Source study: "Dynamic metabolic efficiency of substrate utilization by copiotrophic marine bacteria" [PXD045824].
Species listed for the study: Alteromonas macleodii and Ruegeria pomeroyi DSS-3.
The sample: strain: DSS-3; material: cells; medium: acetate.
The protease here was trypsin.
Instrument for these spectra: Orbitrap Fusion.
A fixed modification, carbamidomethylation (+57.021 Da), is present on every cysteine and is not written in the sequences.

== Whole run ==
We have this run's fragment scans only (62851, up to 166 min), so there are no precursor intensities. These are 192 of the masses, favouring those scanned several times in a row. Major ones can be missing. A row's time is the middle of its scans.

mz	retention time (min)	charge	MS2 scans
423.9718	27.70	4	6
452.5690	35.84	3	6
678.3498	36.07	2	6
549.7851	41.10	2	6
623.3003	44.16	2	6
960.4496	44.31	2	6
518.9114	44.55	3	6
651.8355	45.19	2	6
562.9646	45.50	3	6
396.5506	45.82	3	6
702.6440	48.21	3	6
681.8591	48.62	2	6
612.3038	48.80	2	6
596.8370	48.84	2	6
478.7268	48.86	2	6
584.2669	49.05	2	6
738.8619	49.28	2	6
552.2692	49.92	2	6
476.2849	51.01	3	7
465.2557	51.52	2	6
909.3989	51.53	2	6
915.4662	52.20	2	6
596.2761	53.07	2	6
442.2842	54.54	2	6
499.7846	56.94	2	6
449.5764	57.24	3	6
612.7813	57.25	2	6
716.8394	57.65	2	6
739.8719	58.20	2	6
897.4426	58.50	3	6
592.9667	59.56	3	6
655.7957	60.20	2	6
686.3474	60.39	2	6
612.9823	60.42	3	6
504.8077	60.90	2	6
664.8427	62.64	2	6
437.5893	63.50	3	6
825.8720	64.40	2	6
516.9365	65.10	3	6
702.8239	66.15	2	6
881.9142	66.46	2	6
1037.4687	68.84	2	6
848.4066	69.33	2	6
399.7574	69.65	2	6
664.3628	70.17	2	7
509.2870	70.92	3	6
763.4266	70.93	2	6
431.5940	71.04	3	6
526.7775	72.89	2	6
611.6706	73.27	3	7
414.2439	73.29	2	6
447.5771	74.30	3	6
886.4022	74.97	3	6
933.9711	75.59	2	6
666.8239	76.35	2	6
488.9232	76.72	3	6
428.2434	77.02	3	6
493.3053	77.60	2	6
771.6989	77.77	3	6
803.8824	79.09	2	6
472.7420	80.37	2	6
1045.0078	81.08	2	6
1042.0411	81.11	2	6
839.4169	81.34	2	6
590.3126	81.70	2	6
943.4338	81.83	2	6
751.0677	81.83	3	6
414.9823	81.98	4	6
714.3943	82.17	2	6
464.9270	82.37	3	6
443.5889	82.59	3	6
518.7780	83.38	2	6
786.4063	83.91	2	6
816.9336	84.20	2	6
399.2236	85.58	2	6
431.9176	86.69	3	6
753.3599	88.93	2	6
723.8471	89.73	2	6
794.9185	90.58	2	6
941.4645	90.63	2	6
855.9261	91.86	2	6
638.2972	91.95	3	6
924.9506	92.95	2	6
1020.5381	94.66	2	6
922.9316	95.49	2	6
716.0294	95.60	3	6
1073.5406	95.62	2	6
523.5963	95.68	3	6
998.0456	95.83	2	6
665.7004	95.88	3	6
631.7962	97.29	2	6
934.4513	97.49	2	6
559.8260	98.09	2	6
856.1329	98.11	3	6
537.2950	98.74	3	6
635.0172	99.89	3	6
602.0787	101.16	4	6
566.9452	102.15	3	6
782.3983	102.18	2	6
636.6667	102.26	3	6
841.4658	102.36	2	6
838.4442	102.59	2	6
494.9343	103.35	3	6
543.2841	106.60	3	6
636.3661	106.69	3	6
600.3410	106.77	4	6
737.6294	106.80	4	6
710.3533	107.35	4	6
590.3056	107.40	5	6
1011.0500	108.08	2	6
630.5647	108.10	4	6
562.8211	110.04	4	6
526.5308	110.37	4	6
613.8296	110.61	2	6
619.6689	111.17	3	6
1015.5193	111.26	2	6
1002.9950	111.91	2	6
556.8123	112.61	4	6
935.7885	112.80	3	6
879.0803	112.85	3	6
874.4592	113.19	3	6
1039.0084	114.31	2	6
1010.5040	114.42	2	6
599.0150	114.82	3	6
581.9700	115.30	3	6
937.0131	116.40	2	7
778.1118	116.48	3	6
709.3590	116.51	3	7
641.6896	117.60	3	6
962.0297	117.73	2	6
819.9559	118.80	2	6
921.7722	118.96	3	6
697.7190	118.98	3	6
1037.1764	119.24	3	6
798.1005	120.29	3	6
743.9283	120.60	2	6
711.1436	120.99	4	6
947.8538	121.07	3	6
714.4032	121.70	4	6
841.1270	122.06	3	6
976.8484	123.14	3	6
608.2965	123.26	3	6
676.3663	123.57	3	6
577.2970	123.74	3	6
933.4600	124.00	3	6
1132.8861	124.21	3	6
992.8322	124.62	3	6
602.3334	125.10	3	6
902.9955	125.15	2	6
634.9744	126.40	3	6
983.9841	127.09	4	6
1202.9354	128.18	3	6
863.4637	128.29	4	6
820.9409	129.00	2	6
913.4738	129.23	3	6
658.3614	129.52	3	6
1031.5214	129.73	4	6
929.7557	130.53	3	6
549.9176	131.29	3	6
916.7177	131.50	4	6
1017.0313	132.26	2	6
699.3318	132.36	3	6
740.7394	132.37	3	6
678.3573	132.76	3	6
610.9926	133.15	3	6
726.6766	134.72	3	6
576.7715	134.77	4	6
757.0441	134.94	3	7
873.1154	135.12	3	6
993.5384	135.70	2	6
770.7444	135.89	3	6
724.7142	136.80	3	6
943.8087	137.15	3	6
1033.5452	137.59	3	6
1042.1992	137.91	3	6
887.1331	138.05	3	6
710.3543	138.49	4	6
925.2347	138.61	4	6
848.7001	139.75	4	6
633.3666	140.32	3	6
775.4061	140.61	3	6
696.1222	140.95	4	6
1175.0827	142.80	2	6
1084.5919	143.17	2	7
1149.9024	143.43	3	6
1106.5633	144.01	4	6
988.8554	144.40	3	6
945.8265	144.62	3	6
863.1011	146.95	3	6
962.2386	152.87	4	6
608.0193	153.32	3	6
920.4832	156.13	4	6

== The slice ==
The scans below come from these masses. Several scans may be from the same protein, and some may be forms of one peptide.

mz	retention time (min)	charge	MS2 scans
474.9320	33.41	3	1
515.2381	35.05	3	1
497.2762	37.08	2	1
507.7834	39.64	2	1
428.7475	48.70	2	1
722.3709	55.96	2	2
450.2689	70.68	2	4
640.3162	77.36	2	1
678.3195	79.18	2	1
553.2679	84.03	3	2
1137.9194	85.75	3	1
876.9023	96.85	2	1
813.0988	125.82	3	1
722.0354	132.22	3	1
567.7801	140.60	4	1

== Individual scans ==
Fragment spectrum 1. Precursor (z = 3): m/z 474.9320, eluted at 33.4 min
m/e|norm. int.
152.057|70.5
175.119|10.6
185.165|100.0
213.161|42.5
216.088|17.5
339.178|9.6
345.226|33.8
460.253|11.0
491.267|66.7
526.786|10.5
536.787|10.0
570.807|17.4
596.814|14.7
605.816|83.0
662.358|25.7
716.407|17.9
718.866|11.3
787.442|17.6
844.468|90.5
Fragment matches:
175.119 y1
345.226 y3
460.253 y4
716.407 y7
787.442 y8
844.468 y9
491.267 y10++
526.786 y11++
605.816 y13++
662.358 y14++
213.161 b2
596.814 y13-H2O++
185.165 a2
Peptide: VLASAHGAAGKDVAR (confidence 0.99)

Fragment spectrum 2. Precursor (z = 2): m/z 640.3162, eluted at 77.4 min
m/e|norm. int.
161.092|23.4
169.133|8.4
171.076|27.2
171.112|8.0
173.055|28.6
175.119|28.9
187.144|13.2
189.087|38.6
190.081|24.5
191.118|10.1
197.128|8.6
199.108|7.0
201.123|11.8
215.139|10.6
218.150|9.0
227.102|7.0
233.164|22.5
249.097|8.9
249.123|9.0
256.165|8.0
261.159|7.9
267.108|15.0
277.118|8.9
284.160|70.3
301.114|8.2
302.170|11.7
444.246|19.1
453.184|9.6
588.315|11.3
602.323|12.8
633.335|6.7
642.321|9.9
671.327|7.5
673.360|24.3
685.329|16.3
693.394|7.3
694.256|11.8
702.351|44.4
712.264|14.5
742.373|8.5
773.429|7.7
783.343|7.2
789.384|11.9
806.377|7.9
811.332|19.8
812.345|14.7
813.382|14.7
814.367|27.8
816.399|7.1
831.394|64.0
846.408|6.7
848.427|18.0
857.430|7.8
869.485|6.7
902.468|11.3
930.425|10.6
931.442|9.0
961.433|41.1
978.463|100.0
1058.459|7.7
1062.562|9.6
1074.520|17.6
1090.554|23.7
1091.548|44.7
Fragment matches:
190.081 y2
588.315 y5
702.351 y6
831.394 y7
978.463 y8
1091.548 y9
189.087 b2
302.170 b3
848.427 b7
1090.554 b9
173.055 y2-NH3
301.114 y3-H2O
685.329 y6-NH3
813.382 y7-H2O
814.367 y7-NH3
961.433 y8-NH3
1074.520 y9-NH3
171.076 b2-H2O
284.160 b3-H2O
161.092 a2
1062.562 a9
187.144 internal TL-CO
197.128 internal TL-H2O
215.139 internal TL
233.164 internal LF-CO
249.123 internal FE-CO
261.159 internal LF
277.118 internal FE
Peptide: STLFENRLEGN (confidence 0.99)

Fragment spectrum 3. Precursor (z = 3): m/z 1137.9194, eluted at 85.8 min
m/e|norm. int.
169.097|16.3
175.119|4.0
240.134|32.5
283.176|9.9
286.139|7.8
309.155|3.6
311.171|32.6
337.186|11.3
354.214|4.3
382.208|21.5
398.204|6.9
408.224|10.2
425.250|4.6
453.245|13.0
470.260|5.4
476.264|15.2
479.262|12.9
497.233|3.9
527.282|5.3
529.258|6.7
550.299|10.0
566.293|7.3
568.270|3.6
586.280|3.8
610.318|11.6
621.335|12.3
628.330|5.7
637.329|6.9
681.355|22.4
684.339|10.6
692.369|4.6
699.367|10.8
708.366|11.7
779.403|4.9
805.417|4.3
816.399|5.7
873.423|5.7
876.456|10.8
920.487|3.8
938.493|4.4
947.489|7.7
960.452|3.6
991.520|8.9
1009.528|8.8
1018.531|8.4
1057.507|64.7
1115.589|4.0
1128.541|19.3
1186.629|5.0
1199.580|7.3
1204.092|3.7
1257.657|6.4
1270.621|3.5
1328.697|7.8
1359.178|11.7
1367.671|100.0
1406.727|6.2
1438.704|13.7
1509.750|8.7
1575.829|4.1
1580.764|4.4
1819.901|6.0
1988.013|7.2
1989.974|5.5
Fragment matches: none made
Peptide: no confident match

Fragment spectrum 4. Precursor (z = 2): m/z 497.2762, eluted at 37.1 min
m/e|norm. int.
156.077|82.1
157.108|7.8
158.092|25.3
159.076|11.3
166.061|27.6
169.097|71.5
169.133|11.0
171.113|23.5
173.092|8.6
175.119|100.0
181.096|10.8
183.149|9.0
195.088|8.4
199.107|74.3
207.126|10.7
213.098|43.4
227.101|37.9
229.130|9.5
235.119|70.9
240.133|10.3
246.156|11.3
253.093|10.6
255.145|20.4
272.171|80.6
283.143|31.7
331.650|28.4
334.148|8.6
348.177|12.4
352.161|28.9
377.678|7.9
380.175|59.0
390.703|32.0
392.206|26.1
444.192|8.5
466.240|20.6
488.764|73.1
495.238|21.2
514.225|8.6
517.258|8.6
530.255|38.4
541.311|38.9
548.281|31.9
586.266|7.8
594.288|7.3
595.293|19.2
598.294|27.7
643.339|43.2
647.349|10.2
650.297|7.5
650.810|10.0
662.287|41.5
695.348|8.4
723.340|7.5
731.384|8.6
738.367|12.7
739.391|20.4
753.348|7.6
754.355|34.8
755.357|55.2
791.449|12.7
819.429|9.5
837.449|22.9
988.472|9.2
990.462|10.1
Fragment matches:
175.119 y1
246.156 y2
738.367 y6
837.449 y7
548.281 b4
647.349 b5
819.429 b7
157.108 y1-H2O
158.092 y1-NH3
229.130 y2-NH3
731.384 b6-NH3
488.764 parent-NH3++
Peptide: RVYEVTAR (confidence 0.99)
Apparently also in the isolation window: VDHIEEPR (2+), giving y2 272.171, b3 352.161, y4 530.255, b5 594.288, y5 643.339

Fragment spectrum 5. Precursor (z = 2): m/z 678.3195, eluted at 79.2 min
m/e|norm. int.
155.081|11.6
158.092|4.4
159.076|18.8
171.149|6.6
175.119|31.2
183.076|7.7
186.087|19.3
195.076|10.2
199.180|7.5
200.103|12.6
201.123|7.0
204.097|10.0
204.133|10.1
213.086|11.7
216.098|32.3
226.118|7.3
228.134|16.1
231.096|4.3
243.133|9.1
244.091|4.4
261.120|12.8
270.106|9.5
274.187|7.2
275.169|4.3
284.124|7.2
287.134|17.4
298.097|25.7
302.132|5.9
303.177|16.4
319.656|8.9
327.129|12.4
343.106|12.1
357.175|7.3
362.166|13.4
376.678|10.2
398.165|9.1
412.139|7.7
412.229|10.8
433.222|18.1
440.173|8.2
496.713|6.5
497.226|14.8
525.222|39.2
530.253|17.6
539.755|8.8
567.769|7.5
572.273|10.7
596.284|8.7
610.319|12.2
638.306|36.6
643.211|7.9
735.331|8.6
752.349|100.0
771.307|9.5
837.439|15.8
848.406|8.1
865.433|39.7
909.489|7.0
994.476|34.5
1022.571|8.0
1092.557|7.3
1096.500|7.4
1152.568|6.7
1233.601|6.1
Fragment matches:
204.097 y3
261.120 y4
362.166 y5
298.097 b2
412.139 b4
525.222 b5
638.306 b6
752.349 b7
376.678 b7++
865.433 b8
433.222 b8++
994.476 b9
186.087 y3-H2O
848.406 b8-NH3
539.755 b10-NH3++
567.769 b11-H2O++
596.284 b12-H2O++
497.226 a5
837.439 a8
159.076 internal TG
213.086 internal ET-H2O
216.098 internal TGG
228.134 internal LN
231.096 internal ET
243.133 internal IE
287.134 internal TGGA
357.175 internal NIE
Peptide: HCGGLLNIETGGAG (confidence 0.99)

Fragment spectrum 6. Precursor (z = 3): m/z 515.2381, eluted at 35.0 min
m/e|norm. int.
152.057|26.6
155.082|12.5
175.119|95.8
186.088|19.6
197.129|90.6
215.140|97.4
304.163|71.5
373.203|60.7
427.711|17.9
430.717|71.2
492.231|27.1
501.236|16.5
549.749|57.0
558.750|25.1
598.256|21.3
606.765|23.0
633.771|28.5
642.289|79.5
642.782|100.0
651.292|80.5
Fragment matches: none made
Peptide: unassigned

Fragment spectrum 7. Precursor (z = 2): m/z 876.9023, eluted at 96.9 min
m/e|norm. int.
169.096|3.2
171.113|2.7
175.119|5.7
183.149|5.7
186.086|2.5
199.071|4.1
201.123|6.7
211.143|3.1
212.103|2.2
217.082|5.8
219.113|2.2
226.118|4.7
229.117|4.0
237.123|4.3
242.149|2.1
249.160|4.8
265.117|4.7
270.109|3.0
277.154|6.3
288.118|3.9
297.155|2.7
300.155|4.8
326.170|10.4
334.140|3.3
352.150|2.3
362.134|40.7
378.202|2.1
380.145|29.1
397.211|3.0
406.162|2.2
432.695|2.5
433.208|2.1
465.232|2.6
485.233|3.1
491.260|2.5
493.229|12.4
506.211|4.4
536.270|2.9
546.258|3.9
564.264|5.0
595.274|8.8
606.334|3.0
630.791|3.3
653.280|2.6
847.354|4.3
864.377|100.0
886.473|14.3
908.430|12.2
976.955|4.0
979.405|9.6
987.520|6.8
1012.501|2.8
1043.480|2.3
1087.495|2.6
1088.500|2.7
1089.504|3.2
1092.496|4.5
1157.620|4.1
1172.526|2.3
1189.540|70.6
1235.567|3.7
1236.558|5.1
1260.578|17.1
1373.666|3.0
Fragment matches:
175.119 y1
506.211 y5
653.280 y6
864.377 y8
432.695 y8++
979.405 y9
1092.496 y10
1189.540 y11
595.274 y11++
1260.578 y12
630.791 y12++
1373.666 y13
217.082 b2
380.145 b3
493.229 b4
564.264 b5
847.354 y8-NH3
199.071 b2-H2O
362.134 b3-H2O
546.258 b5-H2O
352.150 a3
465.232 a4
536.270 a5
169.096 internal AP
183.149 internal PI-CO
211.143 internal PI
212.103 internal PN
237.123 internal TY-CO
249.160 internal YL-CO
265.117 internal TY
277.154 internal YL
326.170 internal PID
378.202 internal TYL
397.211 internal APID
Peptide: DTYLAPIDPNFGGCGR (confidence 0.99)
Apparently also in the isolation window: DIANAPSAEKAMAEAGITPAQVTGTGR (3+), giving b2 229.117, b3 300.155, b5 485.233, y5 491.260, y9 886.473, y10 987.520, y12 1157.620

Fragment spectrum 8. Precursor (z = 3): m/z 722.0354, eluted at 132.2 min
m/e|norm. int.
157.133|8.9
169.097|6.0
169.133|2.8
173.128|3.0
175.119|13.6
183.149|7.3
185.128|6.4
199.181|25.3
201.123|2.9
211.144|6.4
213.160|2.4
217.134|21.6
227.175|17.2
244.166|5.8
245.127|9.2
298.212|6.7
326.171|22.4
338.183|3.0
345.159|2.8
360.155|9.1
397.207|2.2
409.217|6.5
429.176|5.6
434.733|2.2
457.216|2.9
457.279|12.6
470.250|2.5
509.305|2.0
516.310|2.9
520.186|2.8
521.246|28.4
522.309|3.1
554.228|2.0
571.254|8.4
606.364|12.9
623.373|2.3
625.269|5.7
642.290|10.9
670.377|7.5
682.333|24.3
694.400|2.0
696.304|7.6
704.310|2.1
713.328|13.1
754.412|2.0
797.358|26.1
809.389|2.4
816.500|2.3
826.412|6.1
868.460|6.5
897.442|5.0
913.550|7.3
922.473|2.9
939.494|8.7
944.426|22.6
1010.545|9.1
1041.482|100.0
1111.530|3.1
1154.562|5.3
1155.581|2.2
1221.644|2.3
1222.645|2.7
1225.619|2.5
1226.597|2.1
Fragment matches:
175.119 y1
338.183 y2
409.217 y3
522.309 y4
682.333 y5
797.358 y6
944.426 y7
1041.482 y8
521.246 y8++
1154.562 y9
1225.619 y10
227.175 b2
298.212 b3
623.373 b6
754.412 b7
868.460 b8
939.494 b9
1010.545 b10
922.473 b9-NH3
199.181 a2
157.133 internal IA-CO
169.097 internal AP
183.149 internal PL-CO
185.128 internal IA
211.144 internal PL
217.134 internal PF-CO
245.127 internal PF
326.171 internal PLD
345.159 internal CLA
360.155 internal LDM
397.207 internal APLD
520.186 internal PFDC
571.254 internal PLDMN
642.290 internal PLDMNA
704.310 internal PFDCLA
Peptide: LIAPLDMNAAIPFDCLAYR (confidence 0.99)

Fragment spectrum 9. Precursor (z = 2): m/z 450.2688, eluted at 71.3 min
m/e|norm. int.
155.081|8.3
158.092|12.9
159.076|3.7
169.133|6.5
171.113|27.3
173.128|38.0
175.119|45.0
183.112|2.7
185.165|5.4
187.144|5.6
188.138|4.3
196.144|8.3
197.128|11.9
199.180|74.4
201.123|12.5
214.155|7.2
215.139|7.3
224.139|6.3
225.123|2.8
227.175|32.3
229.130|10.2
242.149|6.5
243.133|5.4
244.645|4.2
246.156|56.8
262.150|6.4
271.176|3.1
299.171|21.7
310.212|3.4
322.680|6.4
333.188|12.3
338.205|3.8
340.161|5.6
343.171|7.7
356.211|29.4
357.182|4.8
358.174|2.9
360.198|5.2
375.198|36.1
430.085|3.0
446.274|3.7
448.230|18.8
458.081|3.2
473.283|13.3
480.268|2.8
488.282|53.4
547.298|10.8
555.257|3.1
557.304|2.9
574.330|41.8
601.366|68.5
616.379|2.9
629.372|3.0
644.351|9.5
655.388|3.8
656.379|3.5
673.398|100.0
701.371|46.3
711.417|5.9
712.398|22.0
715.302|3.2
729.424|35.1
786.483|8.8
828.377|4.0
Fragment matches:
175.119 y1
246.156 y2
375.198 y3
488.282 y4
244.645 y4++
601.366 y5
729.424 y6
171.113 b2
299.171 b3
158.092 y1-NH3
229.130 y2-NH3
358.174 y3-NH3
711.417 y6-H2O
712.398 y6-NH3
356.211 y6-H2O++
271.176 a3
199.180 internal LI-CO
214.155 internal LQ-CO
215.139 internal IE-CO
225.123 internal IE-H2O
227.175 internal LI
242.149 internal LQ
243.133 internal IE
Peptide: GLQLIEAR (confidence 0.99)

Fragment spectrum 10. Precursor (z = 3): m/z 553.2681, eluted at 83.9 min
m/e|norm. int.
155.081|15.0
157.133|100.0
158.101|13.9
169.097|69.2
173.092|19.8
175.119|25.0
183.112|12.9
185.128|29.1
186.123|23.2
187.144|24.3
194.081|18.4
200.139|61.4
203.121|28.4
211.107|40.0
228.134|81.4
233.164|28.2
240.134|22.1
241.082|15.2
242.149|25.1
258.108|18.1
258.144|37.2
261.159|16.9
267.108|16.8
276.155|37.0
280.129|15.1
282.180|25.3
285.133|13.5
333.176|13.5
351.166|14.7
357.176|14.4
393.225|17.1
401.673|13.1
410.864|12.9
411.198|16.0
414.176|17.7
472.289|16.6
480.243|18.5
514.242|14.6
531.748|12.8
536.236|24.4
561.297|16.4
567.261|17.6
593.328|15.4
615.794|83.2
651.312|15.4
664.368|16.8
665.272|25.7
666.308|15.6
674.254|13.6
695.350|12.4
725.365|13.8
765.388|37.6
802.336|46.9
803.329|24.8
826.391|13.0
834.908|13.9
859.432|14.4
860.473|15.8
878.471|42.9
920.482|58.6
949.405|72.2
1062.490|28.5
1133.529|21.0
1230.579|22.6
Fragment matches:
276.155 y2
536.236 y4
802.336 y6
401.673 y6++
949.405 y7
1062.490 y8
531.748 y8++
1133.529 y9
567.261 y9++
1230.579 y10
615.794 y10++
651.312 y11++
228.134 b2
357.176 b3
258.144 y2-H2O
211.107 b2-NH3
200.139 a2
240.134 internal APA
282.180 internal PAI
414.176 internal FHE
695.350 internal PAIFHE
Peptide: VQEAPAIFHEMEEK (confidence 0.99)
Apparently also in the isolation window: AIGAQALFGEK (2+), giving b2 185.128, b3 242.149, y3 333.176, y4 480.243, y5 593.328, y6 664.368, y9 920.482

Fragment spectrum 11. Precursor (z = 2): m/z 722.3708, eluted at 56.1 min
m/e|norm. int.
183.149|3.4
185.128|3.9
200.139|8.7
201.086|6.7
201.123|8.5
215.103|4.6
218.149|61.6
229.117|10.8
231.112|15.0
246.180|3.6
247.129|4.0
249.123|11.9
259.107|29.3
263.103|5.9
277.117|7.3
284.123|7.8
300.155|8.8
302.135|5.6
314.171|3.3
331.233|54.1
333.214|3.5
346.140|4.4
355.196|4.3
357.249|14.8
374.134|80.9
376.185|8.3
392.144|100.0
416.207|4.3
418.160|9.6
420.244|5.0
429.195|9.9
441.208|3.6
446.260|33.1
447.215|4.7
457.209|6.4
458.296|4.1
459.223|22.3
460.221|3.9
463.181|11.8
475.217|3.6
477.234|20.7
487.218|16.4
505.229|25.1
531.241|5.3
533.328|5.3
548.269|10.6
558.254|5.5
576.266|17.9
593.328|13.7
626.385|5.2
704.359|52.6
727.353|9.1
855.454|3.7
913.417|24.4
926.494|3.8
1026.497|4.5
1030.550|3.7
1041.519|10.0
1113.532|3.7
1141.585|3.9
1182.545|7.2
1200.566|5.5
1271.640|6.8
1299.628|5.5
Fragment matches: none made
Peptide: unassigned

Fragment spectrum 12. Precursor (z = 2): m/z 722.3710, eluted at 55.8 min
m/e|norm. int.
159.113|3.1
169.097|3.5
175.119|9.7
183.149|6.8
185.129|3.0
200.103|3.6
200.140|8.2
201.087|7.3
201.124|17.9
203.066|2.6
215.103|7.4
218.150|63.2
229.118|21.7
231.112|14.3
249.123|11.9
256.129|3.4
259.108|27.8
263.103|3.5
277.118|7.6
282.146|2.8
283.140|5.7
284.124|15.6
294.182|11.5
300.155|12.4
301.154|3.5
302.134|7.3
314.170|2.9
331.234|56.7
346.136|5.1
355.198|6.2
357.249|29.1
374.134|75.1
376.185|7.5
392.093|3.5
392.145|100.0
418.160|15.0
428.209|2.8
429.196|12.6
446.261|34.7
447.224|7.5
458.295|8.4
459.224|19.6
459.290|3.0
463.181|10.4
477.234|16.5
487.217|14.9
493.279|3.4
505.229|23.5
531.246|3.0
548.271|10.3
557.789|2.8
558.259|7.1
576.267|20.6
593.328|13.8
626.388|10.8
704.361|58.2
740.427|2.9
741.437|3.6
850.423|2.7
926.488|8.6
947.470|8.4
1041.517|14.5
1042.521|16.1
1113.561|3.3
Fragment matches: none made
Peptide: no peptide assigned
Some peaks fit a peptide that may have been co-isolated: VNSVDADNPATPIK (2+), giving y3 357.249, y4 458.295, y6 626.388, y7 740.427, y10 1041.517

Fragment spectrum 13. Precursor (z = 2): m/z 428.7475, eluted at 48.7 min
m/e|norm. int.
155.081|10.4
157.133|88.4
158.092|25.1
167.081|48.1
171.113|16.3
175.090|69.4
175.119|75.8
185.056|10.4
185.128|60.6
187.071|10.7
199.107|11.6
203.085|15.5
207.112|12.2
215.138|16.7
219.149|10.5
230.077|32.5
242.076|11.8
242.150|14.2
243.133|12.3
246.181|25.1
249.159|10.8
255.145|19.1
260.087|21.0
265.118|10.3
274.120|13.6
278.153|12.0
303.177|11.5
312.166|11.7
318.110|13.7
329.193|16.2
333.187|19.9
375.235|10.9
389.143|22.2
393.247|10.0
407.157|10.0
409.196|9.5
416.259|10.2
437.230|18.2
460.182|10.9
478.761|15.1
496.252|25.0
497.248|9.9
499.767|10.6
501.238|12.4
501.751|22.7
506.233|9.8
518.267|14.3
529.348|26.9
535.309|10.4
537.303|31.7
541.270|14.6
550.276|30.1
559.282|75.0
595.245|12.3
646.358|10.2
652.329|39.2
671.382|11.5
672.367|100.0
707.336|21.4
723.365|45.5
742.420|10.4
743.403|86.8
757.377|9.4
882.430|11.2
Fragment matches:
175.119 y1
329.193 y3
559.282 y5
672.367 y6
743.403 y7
185.128 b2
158.092 y1-NH3
255.145 y2-NH3
312.166 y3-NH3
207.112 y4-NH3++
541.270 y5-H2O
157.133 a2
Peptide: IAIETGPR (confidence 0.99)
Apparently also in the isolation window: MADGSFVK (2+), giving b2 203.085, y2 246.181, b3 318.110, y3 393.247, y5 537.303, y6 652.329, y7 723.365

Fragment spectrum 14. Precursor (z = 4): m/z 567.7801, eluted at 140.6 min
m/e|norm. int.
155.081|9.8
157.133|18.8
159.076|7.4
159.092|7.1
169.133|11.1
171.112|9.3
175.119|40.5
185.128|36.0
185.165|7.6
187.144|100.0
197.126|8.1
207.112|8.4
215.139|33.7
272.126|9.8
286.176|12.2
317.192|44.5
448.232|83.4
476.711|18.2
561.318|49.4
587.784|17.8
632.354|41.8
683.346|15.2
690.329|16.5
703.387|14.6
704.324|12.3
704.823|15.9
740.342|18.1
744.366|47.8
Fragment matches: none made
Peptide: none found

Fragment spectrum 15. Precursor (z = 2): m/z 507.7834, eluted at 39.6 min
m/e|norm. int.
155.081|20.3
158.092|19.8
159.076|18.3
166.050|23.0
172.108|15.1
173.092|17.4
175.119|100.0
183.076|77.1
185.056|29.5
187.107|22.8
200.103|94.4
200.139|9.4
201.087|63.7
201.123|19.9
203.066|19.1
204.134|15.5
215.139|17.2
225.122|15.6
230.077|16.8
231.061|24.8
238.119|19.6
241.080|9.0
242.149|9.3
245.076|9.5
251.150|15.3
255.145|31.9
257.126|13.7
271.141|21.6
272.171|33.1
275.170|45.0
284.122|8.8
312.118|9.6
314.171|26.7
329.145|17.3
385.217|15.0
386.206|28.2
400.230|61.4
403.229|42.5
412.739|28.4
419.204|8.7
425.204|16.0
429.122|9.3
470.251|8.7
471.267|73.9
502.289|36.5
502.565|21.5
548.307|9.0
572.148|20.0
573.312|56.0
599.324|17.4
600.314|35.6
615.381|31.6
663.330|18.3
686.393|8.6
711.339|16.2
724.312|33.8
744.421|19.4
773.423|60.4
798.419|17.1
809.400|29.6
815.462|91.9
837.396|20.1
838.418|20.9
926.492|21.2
Fragment matches:
204.134 y2
275.170 y3
403.229 y4
615.381 y6
744.421 y7
815.462 y8
200.103 b2
271.141 b3
187.107 y2-NH3
385.217 y4-H2O
386.206 y4-NH3
926.492 y9-NH3
183.076 b2-NH3
172.108 a2
257.126 internal QAG
314.171 internal AEL
329.145 internal QAE
Peptide: AQAELVQAGK (confidence 0.99)
Apparently also in the isolation window: SHRNDGGLIAGAQAR (3+), giving y1 175.119, y6 573.312, y7 686.393, b7 724.312, b8 837.396

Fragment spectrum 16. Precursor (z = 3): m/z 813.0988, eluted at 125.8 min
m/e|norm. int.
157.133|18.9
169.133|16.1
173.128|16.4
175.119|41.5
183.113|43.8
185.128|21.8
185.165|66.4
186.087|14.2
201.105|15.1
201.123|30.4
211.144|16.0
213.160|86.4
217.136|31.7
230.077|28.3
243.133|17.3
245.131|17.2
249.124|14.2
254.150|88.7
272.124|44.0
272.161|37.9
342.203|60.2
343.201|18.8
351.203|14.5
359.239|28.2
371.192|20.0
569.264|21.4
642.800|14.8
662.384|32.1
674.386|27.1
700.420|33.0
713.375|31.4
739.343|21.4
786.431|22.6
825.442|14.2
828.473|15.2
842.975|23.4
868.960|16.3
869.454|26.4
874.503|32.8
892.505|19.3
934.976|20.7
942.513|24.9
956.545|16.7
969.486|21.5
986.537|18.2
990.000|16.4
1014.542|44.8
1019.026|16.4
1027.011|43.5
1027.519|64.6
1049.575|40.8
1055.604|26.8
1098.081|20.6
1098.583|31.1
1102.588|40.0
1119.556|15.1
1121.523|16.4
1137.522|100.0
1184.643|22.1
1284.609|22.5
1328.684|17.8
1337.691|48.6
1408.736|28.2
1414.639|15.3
Fragment matches:
175.119 y1
359.239 y3
700.420 y6
828.473 y7
942.513 y8
1055.604 y9
1184.643 y10
1408.736 y12
825.442 y15++
868.960 y16++
1027.011 y19++
201.123 b2
272.161 b3
342.203 y6-NH3++
990.000 y18-NH3++
183.113 b2-H2O
254.150 b3-H2O
173.128 a2
869.454 y16++ 13C
1027.519 y19++ 13C
Peptide: LSALGQMSAGISHELNQPLMAIR (confidence 0.90)

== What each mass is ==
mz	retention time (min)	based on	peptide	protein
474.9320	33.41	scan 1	VLASAHGAAGKDVAR	C4-dicarboxylate transport sensor protein DctB (Q5LQ66)
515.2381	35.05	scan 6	not assigned	-
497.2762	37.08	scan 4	RVYEVTAR	Transcriptional regulator (V5UYE4)
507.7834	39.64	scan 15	AQAELVQAGK	C4-dicarboxylate transport sensor protein DctB (Q5LQ66)
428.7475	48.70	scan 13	IAIETGPR	C4-dicarboxylate transport sensor protein DctB (Q5LQ66)
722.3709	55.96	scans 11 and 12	not assigned	-
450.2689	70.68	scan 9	GLQLIEAR	Transcriptional regulator (V5UYE4)
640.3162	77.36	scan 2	STLFENRLEGN	pcaH
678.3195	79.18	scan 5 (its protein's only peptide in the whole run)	HCGGLLNIETGGAG	Cation channel family protein (Q5LTJ3) (rests on one peptide)
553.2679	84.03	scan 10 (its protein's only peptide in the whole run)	VQEAPAIFHEMEEK	Protoporphyrinogen IX oxidase (Q5LLM9) (rests on one peptide)
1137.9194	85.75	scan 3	not assigned	-
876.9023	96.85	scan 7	DTYLAPIDPNFGGCGR	pcaH
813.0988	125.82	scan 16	LSALGQMSAGISHELNQPLMAIR	C4-dicarboxylate transport sensor protein DctB (Q5LQ66)
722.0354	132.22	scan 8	LIAPLDMNAAIPFDCLAYR	pcaH
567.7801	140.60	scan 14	not assigned	-

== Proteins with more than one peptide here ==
- Scans 1, 13, 15 and 16: 4 peptides of C4-dicarboxylate transport sensor protein DctB (SPO2630, Q5LQ66). These scans cover residues 105-119, 342-374 and 495-502 of its 578 residues.
- Scans 2, 7 and 8: 3 peptides of Protocatechuate 3,4-dioxygenase beta subunit (pcaH, F7IWM1). These scans cover residues 113-128, 204-222 and 232-242 of its 242 residues.
- Scans 4 and 9: 2 peptides of Transcriptional regulator (SPO1252a, V5UYE4). These scans cover residues 75-90 of its 114 residues.